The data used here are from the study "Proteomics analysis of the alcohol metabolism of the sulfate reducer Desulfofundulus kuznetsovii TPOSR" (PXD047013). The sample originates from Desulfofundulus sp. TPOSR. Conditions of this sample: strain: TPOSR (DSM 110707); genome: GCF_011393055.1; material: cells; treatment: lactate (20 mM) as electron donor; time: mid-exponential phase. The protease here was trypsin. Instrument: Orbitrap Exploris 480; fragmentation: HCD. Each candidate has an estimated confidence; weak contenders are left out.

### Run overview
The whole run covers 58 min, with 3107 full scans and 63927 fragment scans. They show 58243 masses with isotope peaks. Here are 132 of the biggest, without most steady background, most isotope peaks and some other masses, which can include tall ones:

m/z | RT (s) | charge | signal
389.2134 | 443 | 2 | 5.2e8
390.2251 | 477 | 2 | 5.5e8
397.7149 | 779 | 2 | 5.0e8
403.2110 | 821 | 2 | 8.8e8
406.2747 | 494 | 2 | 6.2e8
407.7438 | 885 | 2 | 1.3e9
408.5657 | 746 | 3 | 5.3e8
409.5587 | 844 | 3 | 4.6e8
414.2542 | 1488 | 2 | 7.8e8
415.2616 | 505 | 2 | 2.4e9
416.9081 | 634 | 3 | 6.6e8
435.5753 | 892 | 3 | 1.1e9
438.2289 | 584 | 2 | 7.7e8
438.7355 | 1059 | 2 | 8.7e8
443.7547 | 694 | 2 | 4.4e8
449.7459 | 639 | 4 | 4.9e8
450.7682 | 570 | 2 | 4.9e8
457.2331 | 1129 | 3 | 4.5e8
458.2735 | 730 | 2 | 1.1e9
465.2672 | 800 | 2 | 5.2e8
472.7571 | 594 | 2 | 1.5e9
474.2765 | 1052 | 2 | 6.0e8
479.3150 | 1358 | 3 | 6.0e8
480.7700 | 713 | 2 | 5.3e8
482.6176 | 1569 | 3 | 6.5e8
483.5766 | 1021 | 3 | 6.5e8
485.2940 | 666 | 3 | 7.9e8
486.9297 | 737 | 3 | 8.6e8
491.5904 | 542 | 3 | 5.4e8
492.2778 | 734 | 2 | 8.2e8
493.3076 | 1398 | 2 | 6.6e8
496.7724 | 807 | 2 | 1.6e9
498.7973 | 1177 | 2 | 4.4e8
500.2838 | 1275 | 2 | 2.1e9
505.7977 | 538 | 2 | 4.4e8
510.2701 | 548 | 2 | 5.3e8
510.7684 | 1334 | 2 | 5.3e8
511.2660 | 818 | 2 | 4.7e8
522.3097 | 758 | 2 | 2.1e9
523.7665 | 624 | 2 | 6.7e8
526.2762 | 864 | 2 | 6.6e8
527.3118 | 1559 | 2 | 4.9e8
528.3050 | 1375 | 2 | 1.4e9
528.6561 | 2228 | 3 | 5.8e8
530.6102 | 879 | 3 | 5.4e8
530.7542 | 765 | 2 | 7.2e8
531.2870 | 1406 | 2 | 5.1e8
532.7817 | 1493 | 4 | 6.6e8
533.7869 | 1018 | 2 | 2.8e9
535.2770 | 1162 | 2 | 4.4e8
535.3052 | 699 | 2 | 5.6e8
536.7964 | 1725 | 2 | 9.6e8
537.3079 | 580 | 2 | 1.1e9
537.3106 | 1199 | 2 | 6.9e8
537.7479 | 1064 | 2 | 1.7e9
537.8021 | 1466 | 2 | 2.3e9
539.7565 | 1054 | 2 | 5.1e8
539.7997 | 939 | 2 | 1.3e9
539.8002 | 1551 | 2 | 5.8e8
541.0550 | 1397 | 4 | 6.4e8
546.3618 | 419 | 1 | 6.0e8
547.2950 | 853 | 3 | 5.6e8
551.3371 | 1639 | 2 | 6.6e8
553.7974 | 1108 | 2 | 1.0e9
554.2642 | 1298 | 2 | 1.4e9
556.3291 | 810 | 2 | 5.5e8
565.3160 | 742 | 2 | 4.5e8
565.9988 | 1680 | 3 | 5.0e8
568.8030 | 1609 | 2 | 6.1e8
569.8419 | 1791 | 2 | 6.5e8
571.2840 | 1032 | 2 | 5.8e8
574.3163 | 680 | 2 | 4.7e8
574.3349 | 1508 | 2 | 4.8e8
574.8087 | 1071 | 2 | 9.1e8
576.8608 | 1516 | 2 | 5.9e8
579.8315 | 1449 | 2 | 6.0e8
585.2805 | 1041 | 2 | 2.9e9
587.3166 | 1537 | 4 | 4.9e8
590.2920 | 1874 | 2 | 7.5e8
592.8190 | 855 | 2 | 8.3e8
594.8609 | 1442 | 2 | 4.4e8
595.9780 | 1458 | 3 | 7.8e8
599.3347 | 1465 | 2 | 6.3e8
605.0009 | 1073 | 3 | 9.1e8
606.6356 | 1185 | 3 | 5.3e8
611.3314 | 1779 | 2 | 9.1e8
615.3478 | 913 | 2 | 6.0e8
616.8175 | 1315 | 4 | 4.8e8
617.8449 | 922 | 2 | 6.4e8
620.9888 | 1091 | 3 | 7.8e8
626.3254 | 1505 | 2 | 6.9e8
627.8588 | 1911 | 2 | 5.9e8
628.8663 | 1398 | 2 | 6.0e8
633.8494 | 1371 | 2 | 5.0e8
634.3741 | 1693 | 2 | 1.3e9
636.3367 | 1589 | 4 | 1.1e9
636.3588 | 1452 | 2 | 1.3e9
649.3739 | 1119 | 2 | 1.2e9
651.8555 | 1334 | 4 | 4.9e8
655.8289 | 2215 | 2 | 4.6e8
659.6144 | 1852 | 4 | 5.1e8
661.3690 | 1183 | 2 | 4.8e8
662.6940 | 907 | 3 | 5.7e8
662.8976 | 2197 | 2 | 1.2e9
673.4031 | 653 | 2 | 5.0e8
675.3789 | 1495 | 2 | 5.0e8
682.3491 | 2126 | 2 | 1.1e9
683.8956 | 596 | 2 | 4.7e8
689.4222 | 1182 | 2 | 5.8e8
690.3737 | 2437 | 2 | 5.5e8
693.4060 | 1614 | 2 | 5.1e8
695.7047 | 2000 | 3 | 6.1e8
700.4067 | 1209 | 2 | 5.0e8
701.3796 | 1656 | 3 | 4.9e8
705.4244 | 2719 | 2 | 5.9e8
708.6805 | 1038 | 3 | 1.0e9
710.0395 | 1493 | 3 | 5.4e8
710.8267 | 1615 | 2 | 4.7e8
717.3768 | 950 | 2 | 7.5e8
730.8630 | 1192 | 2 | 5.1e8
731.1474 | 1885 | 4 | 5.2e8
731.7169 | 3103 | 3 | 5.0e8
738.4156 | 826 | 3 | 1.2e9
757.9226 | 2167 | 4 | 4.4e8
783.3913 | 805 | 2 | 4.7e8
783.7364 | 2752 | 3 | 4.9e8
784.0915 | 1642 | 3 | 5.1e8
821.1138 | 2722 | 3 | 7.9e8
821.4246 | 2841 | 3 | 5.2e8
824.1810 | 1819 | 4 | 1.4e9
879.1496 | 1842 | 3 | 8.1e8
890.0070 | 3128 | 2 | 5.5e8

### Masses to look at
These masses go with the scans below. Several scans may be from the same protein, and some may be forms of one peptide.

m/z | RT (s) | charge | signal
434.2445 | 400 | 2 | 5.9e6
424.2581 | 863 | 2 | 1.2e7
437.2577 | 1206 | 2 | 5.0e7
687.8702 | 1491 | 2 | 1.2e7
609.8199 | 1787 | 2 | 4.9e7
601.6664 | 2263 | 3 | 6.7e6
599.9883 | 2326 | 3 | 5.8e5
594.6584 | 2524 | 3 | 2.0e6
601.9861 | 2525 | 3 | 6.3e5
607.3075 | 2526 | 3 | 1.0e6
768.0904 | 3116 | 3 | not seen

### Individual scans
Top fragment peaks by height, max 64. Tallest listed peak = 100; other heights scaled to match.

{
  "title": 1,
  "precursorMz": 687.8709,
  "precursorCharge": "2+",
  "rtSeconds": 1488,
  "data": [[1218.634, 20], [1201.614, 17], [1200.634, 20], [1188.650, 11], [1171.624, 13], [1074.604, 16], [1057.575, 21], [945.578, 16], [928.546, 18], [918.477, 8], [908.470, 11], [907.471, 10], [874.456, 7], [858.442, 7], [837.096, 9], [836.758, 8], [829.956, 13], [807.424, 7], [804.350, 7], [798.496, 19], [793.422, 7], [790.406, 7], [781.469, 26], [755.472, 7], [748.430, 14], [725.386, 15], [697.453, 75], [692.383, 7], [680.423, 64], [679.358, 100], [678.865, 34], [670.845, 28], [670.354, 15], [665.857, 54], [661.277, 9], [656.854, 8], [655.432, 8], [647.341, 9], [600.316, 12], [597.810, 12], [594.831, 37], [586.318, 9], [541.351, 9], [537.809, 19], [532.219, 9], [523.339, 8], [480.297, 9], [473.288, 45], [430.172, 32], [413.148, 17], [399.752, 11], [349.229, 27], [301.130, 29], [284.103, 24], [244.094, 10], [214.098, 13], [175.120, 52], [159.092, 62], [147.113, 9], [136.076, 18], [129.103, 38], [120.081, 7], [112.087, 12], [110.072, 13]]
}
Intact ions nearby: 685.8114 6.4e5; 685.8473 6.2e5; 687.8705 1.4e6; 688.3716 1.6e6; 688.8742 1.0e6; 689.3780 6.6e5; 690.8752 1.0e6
Peak assignments: y1+ (175.120) | y6+ (697.453) | y6++ (349.229) | y7+ (798.496) | y7++ (399.752) | y8+ (945.578) | y8++ (473.288) | y9+ (1074.604) | y9++ (537.809) | y10+ (1188.650) | y10++ (594.831) | b2+ (301.130) | b3+ (430.172) | b10+ (1200.634) | y6-NH3+ (680.423) | y7-NH3+ (781.469) | y8-NH3+ (928.546) | y9-NH3+ (1057.575) | y10-NH3+ (1171.624) | y10-NH3++ (586.318) | b2-NH3+ (284.103) | b3-NH3+ (413.148) | p-H2O++ (678.865) | p-NH3++ (679.358) | int(NE) (244.094) | int(PGLVR) (523.339) | R-NH3 immonium (112.087) | F immonium (120.081) | W immonium (159.092)
Proposed peptides: {"WNEFTPGLVRR": "99%"}
Protein: Indolepyruvate oxidoreductase subunit IorA (SAMN02745219_02830, A0A1M6KAT7, Desulfofundulus thermosubterraneus)

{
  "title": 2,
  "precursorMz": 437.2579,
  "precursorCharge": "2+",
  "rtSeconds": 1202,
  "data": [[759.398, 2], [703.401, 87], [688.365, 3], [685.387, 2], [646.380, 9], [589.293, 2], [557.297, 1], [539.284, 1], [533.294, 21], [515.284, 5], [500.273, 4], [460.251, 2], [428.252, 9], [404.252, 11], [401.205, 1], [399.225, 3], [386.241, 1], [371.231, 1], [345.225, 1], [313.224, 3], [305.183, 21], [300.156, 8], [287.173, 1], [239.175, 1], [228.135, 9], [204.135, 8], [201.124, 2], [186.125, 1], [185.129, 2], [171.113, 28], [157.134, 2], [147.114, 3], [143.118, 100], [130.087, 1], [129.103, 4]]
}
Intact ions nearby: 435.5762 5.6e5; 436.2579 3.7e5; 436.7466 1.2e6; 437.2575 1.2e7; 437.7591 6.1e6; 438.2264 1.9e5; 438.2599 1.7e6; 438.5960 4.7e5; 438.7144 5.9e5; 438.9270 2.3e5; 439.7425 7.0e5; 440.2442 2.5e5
Peak assignments: y1+ (147.114) | y2+ (204.135) | y3+ (305.183) | y4+ (404.252) | y5+ (533.294) | y6+ (646.380) | y7+ (703.401) | b2+ (171.113) | b3+ (228.135) | y1-H2O+ (129.103) | y1-NH3+ (130.087) | y2-H2O+ (186.125) | y3-H2O+ (287.173) | y4-H2O+ (386.241) | y5-H2O+ (515.284) | y7-H2O+ (685.387) | a2+ (143.118) | p-H2O++ (428.252) | int(VT) (201.124) | int(GLE) (300.156) | int(GLEV) (399.225)
Proposed peptides: {"GLGLEVTGK": "99%"}
Protein: Indolepyruvate oxidoreductase subunit IorA (SAMN02745219_02830, A0A1M6KAT7, Desulfofundulus thermosubterraneus)

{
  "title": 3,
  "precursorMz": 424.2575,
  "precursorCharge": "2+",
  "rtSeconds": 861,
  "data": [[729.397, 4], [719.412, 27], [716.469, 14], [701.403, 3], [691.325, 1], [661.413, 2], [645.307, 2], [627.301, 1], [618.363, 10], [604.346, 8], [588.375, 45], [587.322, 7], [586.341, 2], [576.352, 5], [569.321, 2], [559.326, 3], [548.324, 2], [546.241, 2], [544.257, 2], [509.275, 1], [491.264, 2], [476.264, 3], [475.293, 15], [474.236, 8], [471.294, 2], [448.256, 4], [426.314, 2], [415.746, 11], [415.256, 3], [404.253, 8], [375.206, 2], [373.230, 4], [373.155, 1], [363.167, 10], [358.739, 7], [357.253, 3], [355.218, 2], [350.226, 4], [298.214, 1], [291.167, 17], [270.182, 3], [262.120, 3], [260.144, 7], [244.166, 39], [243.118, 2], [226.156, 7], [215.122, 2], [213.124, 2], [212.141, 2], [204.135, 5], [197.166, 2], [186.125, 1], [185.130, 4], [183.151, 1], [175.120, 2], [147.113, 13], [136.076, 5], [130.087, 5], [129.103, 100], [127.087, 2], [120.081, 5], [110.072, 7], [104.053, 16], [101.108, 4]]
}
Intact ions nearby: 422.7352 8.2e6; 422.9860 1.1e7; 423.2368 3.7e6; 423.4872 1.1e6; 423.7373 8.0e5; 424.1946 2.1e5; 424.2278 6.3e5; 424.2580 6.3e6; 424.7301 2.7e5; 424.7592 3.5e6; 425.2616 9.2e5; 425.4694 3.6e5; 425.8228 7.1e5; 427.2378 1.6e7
Peak assignments: y1+ (147.113) | y2+ (204.135) | y3+ (291.167) | y4+ (404.253) | y5+ (475.293) | y6+ (588.375) | y7+ (716.469) | y7++ (358.739) | b2+ (260.144) | b3+ (373.230) | b7+ (701.403) | y1-H2O+ (129.103) | y1-NH3+ (130.087) | y2-H2O+ (186.125) | y7-NH3++ (350.226) | b2-NH3+ (243.118) | b3-H2O+ (355.218) | p-H2O++ (415.256) | p-NH3++ (415.746) | int(LAI) (298.214) | K immonium (101.108) | M immonium (104.053)
Proposed peptides: {"MKLAISGK": "99%"}
Protein: CO dehydrogenase maturation factor (SAMN02745219_00986, A0A1M6DNM1, Desulfofundulus thermosubterraneus)

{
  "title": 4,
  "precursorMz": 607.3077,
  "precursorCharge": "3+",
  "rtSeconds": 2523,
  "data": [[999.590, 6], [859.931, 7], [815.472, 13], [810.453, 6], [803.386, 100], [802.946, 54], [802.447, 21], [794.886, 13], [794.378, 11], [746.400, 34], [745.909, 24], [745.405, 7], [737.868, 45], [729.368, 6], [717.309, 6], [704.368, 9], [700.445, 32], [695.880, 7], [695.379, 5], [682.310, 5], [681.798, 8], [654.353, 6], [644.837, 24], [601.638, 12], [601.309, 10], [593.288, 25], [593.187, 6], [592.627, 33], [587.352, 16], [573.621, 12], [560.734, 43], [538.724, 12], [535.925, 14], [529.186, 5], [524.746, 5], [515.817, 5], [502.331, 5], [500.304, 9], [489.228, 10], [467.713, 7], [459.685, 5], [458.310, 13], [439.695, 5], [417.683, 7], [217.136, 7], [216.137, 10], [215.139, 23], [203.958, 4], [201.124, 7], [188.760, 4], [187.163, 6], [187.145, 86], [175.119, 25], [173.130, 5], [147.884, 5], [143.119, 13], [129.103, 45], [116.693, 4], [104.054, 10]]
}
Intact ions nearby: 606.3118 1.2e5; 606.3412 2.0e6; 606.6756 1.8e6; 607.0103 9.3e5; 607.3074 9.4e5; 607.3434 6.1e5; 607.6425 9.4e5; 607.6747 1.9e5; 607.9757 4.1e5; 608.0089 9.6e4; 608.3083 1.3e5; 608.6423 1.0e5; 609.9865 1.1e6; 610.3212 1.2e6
Peak assignments: y1+ (175.119) | y4+ (458.310) | y5+ (587.352) | y12++ (644.837) | y14++ (737.868) | y15++ (803.386) | y15+++ (535.925) | y16++ (859.931) | y16+++ (573.621) | b2+ (215.139) | y15-H2O++ (794.378) | a2+ (187.145) | p-H2O+++ (601.309) | M immonium (104.054) | p-H2O+++ iso1 (601.638) | y15-H2O++ iso1 (794.886)
Proposed peptides: {"TLMGEPAPAVDLEALVR, carrying a potassium ion in place of a proton (+37.956 Da) at an undetermined site": "90%"}
Protein: Indolepyruvate oxidoreductase subunit IorA (SAMN02745219_02830, A0A1M6KAT7, Desulfofundulus thermosubterraneus)

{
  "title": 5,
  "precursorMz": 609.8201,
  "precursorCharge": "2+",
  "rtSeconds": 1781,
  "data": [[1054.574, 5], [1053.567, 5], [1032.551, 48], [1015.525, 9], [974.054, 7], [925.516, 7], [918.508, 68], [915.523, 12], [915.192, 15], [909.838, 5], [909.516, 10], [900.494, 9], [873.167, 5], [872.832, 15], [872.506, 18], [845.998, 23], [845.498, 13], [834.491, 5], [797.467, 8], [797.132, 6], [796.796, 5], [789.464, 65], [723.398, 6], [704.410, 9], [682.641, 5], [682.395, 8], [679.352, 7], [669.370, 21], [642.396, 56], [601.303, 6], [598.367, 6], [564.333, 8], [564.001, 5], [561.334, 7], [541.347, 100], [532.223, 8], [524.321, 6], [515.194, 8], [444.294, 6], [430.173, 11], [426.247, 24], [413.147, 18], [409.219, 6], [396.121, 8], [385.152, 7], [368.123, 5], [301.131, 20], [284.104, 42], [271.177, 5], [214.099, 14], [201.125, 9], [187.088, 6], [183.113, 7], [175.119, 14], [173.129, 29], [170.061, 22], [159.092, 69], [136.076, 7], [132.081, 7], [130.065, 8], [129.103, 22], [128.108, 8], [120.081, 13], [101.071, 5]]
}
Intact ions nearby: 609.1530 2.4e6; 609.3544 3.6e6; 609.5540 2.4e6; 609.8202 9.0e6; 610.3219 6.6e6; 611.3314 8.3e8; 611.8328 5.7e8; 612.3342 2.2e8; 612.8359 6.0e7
Relative to scan 1, the neutral mass is about 156.10 Da lighter. Recurring here: scan 1's b2+, b3+ and y1+. Shifted by that mass, divided by the ion's charge: scan 1's y6+ to 541.347 (y5+ here), y6++ to 271.177 (y5++ here), y7+ to 642.396 (y6+ here), y8+ to 789.464 (y7+ here), y9+ to 918.508 (y8+ here).
Peak assignments: y1+ (175.119) | y4+ (444.294) | y5+ (541.347) | y5++ (271.177) | y6+ (642.396) | y7+ (789.464) | y8+ (918.508) | y9+ (1032.551) | b2+ (301.131) | b3+ (430.173) | y5-NH3+ (524.321) | y8-H2O+ (900.494) | y9-NH3+ (1015.525) | b2-NH3+ (284.104) | b3-NH3+ (413.147) | p-NH3++ (601.303) | F immonium (120.081) | W immonium (159.092)
Proposed peptides: {"WNEFTPGLVR": "99%"}
Protein: Indolepyruvate oxidoreductase subunit IorA (SAMN02745219_02830, A0A1M6KAT7, Desulfofundulus thermosubterraneus)

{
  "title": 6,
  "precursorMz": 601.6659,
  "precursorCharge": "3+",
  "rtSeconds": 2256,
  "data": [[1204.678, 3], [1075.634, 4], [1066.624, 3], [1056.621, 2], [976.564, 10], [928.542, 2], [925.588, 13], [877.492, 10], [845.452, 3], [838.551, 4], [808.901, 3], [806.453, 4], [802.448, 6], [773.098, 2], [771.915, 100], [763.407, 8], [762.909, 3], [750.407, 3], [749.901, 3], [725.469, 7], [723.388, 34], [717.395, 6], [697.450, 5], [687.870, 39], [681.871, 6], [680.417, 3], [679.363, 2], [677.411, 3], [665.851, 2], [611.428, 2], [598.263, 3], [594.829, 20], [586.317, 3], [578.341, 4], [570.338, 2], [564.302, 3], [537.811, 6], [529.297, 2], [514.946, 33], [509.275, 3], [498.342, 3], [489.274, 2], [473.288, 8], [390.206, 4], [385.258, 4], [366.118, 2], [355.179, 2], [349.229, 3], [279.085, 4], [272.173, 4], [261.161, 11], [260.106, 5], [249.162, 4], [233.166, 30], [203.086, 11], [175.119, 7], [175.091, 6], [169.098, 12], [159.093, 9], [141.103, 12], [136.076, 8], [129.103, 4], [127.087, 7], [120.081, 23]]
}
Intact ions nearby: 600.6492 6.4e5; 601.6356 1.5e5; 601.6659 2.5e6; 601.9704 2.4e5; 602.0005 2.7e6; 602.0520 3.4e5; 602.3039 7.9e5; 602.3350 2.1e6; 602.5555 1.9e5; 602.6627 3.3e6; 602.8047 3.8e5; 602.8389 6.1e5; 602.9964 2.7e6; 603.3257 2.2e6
Compared with scan 1, the neutral mass is about 428.25 Da heavier. Recurring here: scan 1's y1+, y6+, y6++, y8++, y9++ and y10++.
Peak assignments: y1+ (175.119) | y6+ (697.450) | y6++ (349.229) | y8++ (473.288) | y9++ (537.811) | y10++ (594.829) | y11++ (687.870) | y12++ (723.388) | y13++ (771.915) | y13+++ (514.946) | y14++ (845.452) | b2+ (261.161) | y6-NH3+ (680.417) | y8-NH3+ (928.542) | y9-NH3++ (529.297) | y10-NH3++ (586.317) | y11-NH3++ (679.363) | y13-H2O++ (762.909) | y13-NH3++ (763.407) | a2+ (233.166) | int(PA-CO) (141.103) | int(PA) (169.098) | int(PAW) (355.179) | int(PAWNE) (598.263) | F immonium (120.081) | W immonium (159.093)
Proposed peptides: {"IFPAWNEFTPGLVRR": "99%"}
Protein: Indolepyruvate oxidoreductase subunit IorA (SAMN02745219_02830, A0A1M6KAT7, Desulfofundulus thermosubterraneus)

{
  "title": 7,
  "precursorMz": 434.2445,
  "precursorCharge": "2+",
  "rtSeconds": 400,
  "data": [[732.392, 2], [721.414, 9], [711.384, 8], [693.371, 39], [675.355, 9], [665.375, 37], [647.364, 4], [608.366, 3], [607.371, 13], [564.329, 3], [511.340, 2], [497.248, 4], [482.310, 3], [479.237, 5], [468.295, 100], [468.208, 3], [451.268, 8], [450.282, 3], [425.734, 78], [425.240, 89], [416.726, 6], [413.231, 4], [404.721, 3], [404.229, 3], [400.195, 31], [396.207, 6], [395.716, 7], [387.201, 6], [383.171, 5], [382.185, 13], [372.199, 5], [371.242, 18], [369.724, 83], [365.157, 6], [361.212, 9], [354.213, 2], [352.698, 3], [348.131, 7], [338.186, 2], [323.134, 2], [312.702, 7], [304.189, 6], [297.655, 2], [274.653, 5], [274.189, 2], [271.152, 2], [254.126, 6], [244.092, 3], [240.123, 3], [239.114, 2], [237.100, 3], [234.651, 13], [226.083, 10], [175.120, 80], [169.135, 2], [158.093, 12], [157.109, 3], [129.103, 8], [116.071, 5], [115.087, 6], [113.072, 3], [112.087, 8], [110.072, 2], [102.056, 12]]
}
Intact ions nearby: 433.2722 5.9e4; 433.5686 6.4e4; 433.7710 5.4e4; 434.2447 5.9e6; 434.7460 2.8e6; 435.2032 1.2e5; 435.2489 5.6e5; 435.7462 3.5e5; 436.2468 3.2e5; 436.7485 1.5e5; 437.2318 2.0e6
Peak assignments: y1+ (175.120) | y2+ (274.189) | y3+ (371.242) | y4+ (468.295) | y4++ (234.651) | y5++ (312.702) | y6++ (369.724) | b2+ (244.092) | b3+ (400.195) | b4+ (497.248) | b5++ (297.655) | b6+ (693.371) | y1-H2O+ (157.109) | y1-NH3+ (158.093) | y3-NH3+ (354.213) | y4-H2O+ (450.282) | y4-NH3+ (451.268) | y5-NH3+ (607.371) | y5-NH3++ (304.189) | y6-NH3+ (721.414) | y6-NH3++ (361.212) | b2-H2O+ (226.083) | b3-H2O+ (382.185) | b3-NH3+ (383.171) | b4-H2O+ (479.237) | b4-H2O++ (240.123) | b6-H2O+ (675.355) | b6-H2O++ (338.186) | a1+ (102.056) | a3+ (372.199) | a6+ (665.375) | p-H2O++ (425.240) | p-NH3++ (425.734) | int(NR) (271.152) | R-NH3 immonium (112.087)
Proposed peptides: {"ENRPPVR": "99%"}
Protein: Indolepyruvate oxidoreductase subunit IorA (SAMN02745219_02830, A0A1M6KAT7, Desulfofundulus thermosubterraneus)

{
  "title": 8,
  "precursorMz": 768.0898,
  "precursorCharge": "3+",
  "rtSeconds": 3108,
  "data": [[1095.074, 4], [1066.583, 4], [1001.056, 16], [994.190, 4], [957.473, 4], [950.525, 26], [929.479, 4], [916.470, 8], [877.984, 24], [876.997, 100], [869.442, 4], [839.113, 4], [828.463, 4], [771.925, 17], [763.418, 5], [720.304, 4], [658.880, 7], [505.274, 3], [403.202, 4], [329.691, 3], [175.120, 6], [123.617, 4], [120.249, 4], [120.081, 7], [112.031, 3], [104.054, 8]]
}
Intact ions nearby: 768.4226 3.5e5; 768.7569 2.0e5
Peak assignments: y1+ (175.120) | y12++ (658.880) | y14++ (771.925) | y15++ (828.463) | y16++ (876.997) | y18++ (1001.056) | y19++ (1066.583) | y20++ (1095.074) | b4+ (403.202) | b18++ (950.525) | y14-NH3++ (763.418) | b16-NH3++ (877.984) | M immonium (104.054) | F immonium (120.081)
Proposed peptides: {"LGMTFPLPQ(+0.98)GLIRQFAAGVER": "90%", "LGMTFPLPQGLIRQ(+0.98)FAAGVER": "5%"}
Protein: Indolepyruvate oxidoreductase subunit IorA (SAMN02745219_02830, A0A1M6KAT7, Desulfofundulus thermosubterraneus)

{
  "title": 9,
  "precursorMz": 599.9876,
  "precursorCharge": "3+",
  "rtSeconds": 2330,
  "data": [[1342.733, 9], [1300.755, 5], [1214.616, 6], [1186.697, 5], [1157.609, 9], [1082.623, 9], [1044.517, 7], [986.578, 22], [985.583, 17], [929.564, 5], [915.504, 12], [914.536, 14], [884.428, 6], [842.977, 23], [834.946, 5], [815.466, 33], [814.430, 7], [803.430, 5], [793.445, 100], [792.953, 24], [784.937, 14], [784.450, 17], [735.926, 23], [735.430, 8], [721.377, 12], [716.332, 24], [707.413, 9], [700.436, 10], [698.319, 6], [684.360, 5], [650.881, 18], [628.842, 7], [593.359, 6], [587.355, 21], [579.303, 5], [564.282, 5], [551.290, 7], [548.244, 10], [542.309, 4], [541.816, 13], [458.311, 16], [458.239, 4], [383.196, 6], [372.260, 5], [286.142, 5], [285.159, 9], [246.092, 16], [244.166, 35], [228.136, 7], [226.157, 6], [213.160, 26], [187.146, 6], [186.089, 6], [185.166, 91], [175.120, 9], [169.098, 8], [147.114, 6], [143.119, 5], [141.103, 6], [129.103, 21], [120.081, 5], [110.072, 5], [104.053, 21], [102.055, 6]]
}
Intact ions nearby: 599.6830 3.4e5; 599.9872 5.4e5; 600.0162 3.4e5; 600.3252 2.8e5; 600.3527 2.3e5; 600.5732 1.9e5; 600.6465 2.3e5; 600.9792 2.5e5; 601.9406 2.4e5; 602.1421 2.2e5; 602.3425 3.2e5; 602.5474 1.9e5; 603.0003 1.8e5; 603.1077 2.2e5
Compared with scan 4, this peptide measures about 21.96 Da lighter. Recurring here: scan 4's y1+, y4+ and y5+.
Peak assignments: y1+ (175.120) | y4+ (458.311) | y5+ (587.355) | y6+ (700.436) | y7+ (815.466) | y8+ (914.536) | y10+ (1082.623) | y10++ (541.816) | b5+ (548.244) | b7+ (716.332) | b9+ (884.428) | b7-H2O+ (698.319) | a2+ (187.146) | int(AVD) (286.142) | int(PAVD) (383.196) | E immonium (102.055) | M immonium (104.053)
Proposed peptides: {"TLM(+15.99)GEPAPAVDLEALVR": "99%"}
Protein: Indolepyruvate oxidoreductase subunit IorA (SAMN02745219_02830, A0A1M6KAT7, Desulfofundulus thermosubterraneus)

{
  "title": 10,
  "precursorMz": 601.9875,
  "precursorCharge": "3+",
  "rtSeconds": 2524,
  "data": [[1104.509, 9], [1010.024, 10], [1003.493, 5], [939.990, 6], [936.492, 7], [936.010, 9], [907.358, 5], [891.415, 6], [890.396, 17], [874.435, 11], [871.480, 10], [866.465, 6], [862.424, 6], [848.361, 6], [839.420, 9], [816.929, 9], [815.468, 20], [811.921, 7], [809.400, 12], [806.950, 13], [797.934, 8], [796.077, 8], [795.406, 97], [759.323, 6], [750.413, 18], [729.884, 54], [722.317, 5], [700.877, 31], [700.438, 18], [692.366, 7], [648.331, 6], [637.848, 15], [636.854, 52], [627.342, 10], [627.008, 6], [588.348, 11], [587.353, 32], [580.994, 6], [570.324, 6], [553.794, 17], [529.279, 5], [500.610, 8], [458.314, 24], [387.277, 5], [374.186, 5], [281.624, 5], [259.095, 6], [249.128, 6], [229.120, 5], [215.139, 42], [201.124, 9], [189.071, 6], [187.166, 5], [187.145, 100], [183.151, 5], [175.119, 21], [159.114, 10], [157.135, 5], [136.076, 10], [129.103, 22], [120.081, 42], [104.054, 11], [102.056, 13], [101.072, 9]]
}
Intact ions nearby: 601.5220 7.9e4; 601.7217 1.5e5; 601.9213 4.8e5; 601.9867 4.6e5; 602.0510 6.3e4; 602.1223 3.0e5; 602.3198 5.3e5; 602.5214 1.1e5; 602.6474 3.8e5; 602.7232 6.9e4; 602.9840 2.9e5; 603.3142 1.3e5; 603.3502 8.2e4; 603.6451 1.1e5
Relative to scan 9, this peptide measures about 6.00 Da heavier. The peaks in common include scan 9's y1+, y4+, y5+, y6+ and y7+. Moved by the same mass: scan 9's b7+ to 722.317.
Peak assignments: y1+ (175.119) | y3+ (387.277) | y4+ (458.314) | y5+ (587.353) | y6+ (700.438) | y7+ (815.468) | y14++ (729.884) | y15++ (795.406) | b2+ (215.139) | b7+ (722.317) | b9+ (890.396) | b11+ (1104.509) | y5-NH3+ (570.324) | y13-H2O++ (692.366) | a2+ (187.145) | int(MG) (189.071) | int(DL-CO) (201.124) | int(DL) (229.120) | E immonium (102.056) | M immonium (104.054)
Proposed peptides: {"TLMGEPAPAVDLEALVR, carrying a sodium ion in place of a proton (+21.982 Da) at an undetermined site": "90%"}
Protein: Indolepyruvate oxidoreductase subunit IorA (SAMN02745219_02830, A0A1M6KAT7, Desulfofundulus thermosubterraneus)

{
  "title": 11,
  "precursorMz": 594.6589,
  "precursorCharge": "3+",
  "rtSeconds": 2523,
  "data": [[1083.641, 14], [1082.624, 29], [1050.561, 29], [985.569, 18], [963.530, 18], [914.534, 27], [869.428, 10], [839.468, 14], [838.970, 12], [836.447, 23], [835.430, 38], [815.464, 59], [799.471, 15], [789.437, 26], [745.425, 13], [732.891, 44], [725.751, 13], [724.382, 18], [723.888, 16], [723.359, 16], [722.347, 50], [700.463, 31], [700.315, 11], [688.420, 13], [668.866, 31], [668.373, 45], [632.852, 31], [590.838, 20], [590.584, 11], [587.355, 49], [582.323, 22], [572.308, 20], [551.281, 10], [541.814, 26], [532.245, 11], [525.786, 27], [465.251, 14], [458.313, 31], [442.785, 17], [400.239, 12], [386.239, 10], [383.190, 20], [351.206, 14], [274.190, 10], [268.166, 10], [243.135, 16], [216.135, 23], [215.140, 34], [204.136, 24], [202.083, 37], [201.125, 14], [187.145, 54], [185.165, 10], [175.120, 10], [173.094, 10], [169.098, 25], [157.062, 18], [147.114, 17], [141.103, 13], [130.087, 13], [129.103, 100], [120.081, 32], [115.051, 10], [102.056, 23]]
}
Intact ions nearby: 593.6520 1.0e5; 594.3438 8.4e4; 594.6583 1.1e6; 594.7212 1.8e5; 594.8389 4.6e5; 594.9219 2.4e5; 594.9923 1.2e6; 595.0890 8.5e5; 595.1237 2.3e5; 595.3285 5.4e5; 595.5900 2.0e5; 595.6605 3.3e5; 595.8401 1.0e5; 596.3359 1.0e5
Relative to scan 9, this peptide measures about 15.99 Da lighter. Shared peaks include that scan's y1+, y4+, y5+, y7+, y8+, y10+ and y10++. Moved by the same mass: scan 9's b5+ to 532.245.
Peak assignments: y1+ (175.120) | y2+ (274.190) | y4+ (458.313) | y5+ (587.355) | y7+ (815.464) | y8+ (914.534) | y9+ (985.569) | y10+ (1082.624) | y10++ (541.814) | b2+ (215.140) | b5+ (532.245) | a2+ (187.145) | int(PAV) (268.166) | int(PAPAVD) (551.281) | E immonium (102.056)
Proposed peptides: {"TLMGEPAPAVDLEALVR": "99%"}
Protein: Indolepyruvate oxidoreductase subunit IorA (SAMN02745219_02830, A0A1M6KAT7, Desulfofundulus thermosubterraneus)

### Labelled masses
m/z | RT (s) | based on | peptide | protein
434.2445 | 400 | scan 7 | ENRPPVR | Indolepyruvate oxidoreductase subunit IorA (A0A1M6KAT7)
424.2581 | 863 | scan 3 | MKLAISGK | CO dehydrogenase maturation factor (A0A1M6DNM1)
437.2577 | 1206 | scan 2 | GLGLEVTGK | Indolepyruvate oxidoreductase subunit IorA (A0A1M6KAT7)
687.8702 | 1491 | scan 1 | WNEFTPGLVRR | Indolepyruvate oxidoreductase subunit IorA (A0A1M6KAT7)
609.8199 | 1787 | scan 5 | WNEFTPGLVR | Indolepyruvate oxidoreductase subunit IorA (A0A1M6KAT7)
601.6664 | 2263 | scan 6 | IFPAWNEFTPGLVRR | Indolepyruvate oxidoreductase subunit IorA (A0A1M6KAT7)
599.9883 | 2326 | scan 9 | TLM(+15.99)GEPAPAVDLEALVR | Indolepyruvate oxidoreductase subunit IorA (A0A1M6KAT7)
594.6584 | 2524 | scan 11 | TLMGEPAPAVDLEALVR | Indolepyruvate oxidoreductase subunit IorA (A0A1M6KAT7)
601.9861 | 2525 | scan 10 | TLMGEPAPAVDLEALVR with a sodium ion in place of a proton (+21.982 Da) (unlocalised) | Indolepyruvate oxidoreductase subunit IorA (A0A1M6KAT7)
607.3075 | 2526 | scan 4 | TLMGEPAPAVDLEALVR plus a potassium ion in place of a proton (+37.956 Da), site not determined | Indolepyruvate oxidoreductase subunit IorA (A0A1M6KAT7)
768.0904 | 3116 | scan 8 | LGMTFPLPQ(+0.98)GLIRQFAAGVER (site uncertain) | Indolepyruvate oxidoreductase subunit IorA (A0A1M6KAT7)

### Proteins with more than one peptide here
- Scans 1, 2, 4, 5, 6, 7, 8, 9, 10 and 11: 7 peptides of Indolepyruvate oxidoreductase subunit IorA (SAMN02745219_02830, A0A1M6KAT7, Desulfofundulus thermosubterraneus). These scans cover residues 253-273, 290-298, 300-314, 472-488 and 534-540 of its 597 residues.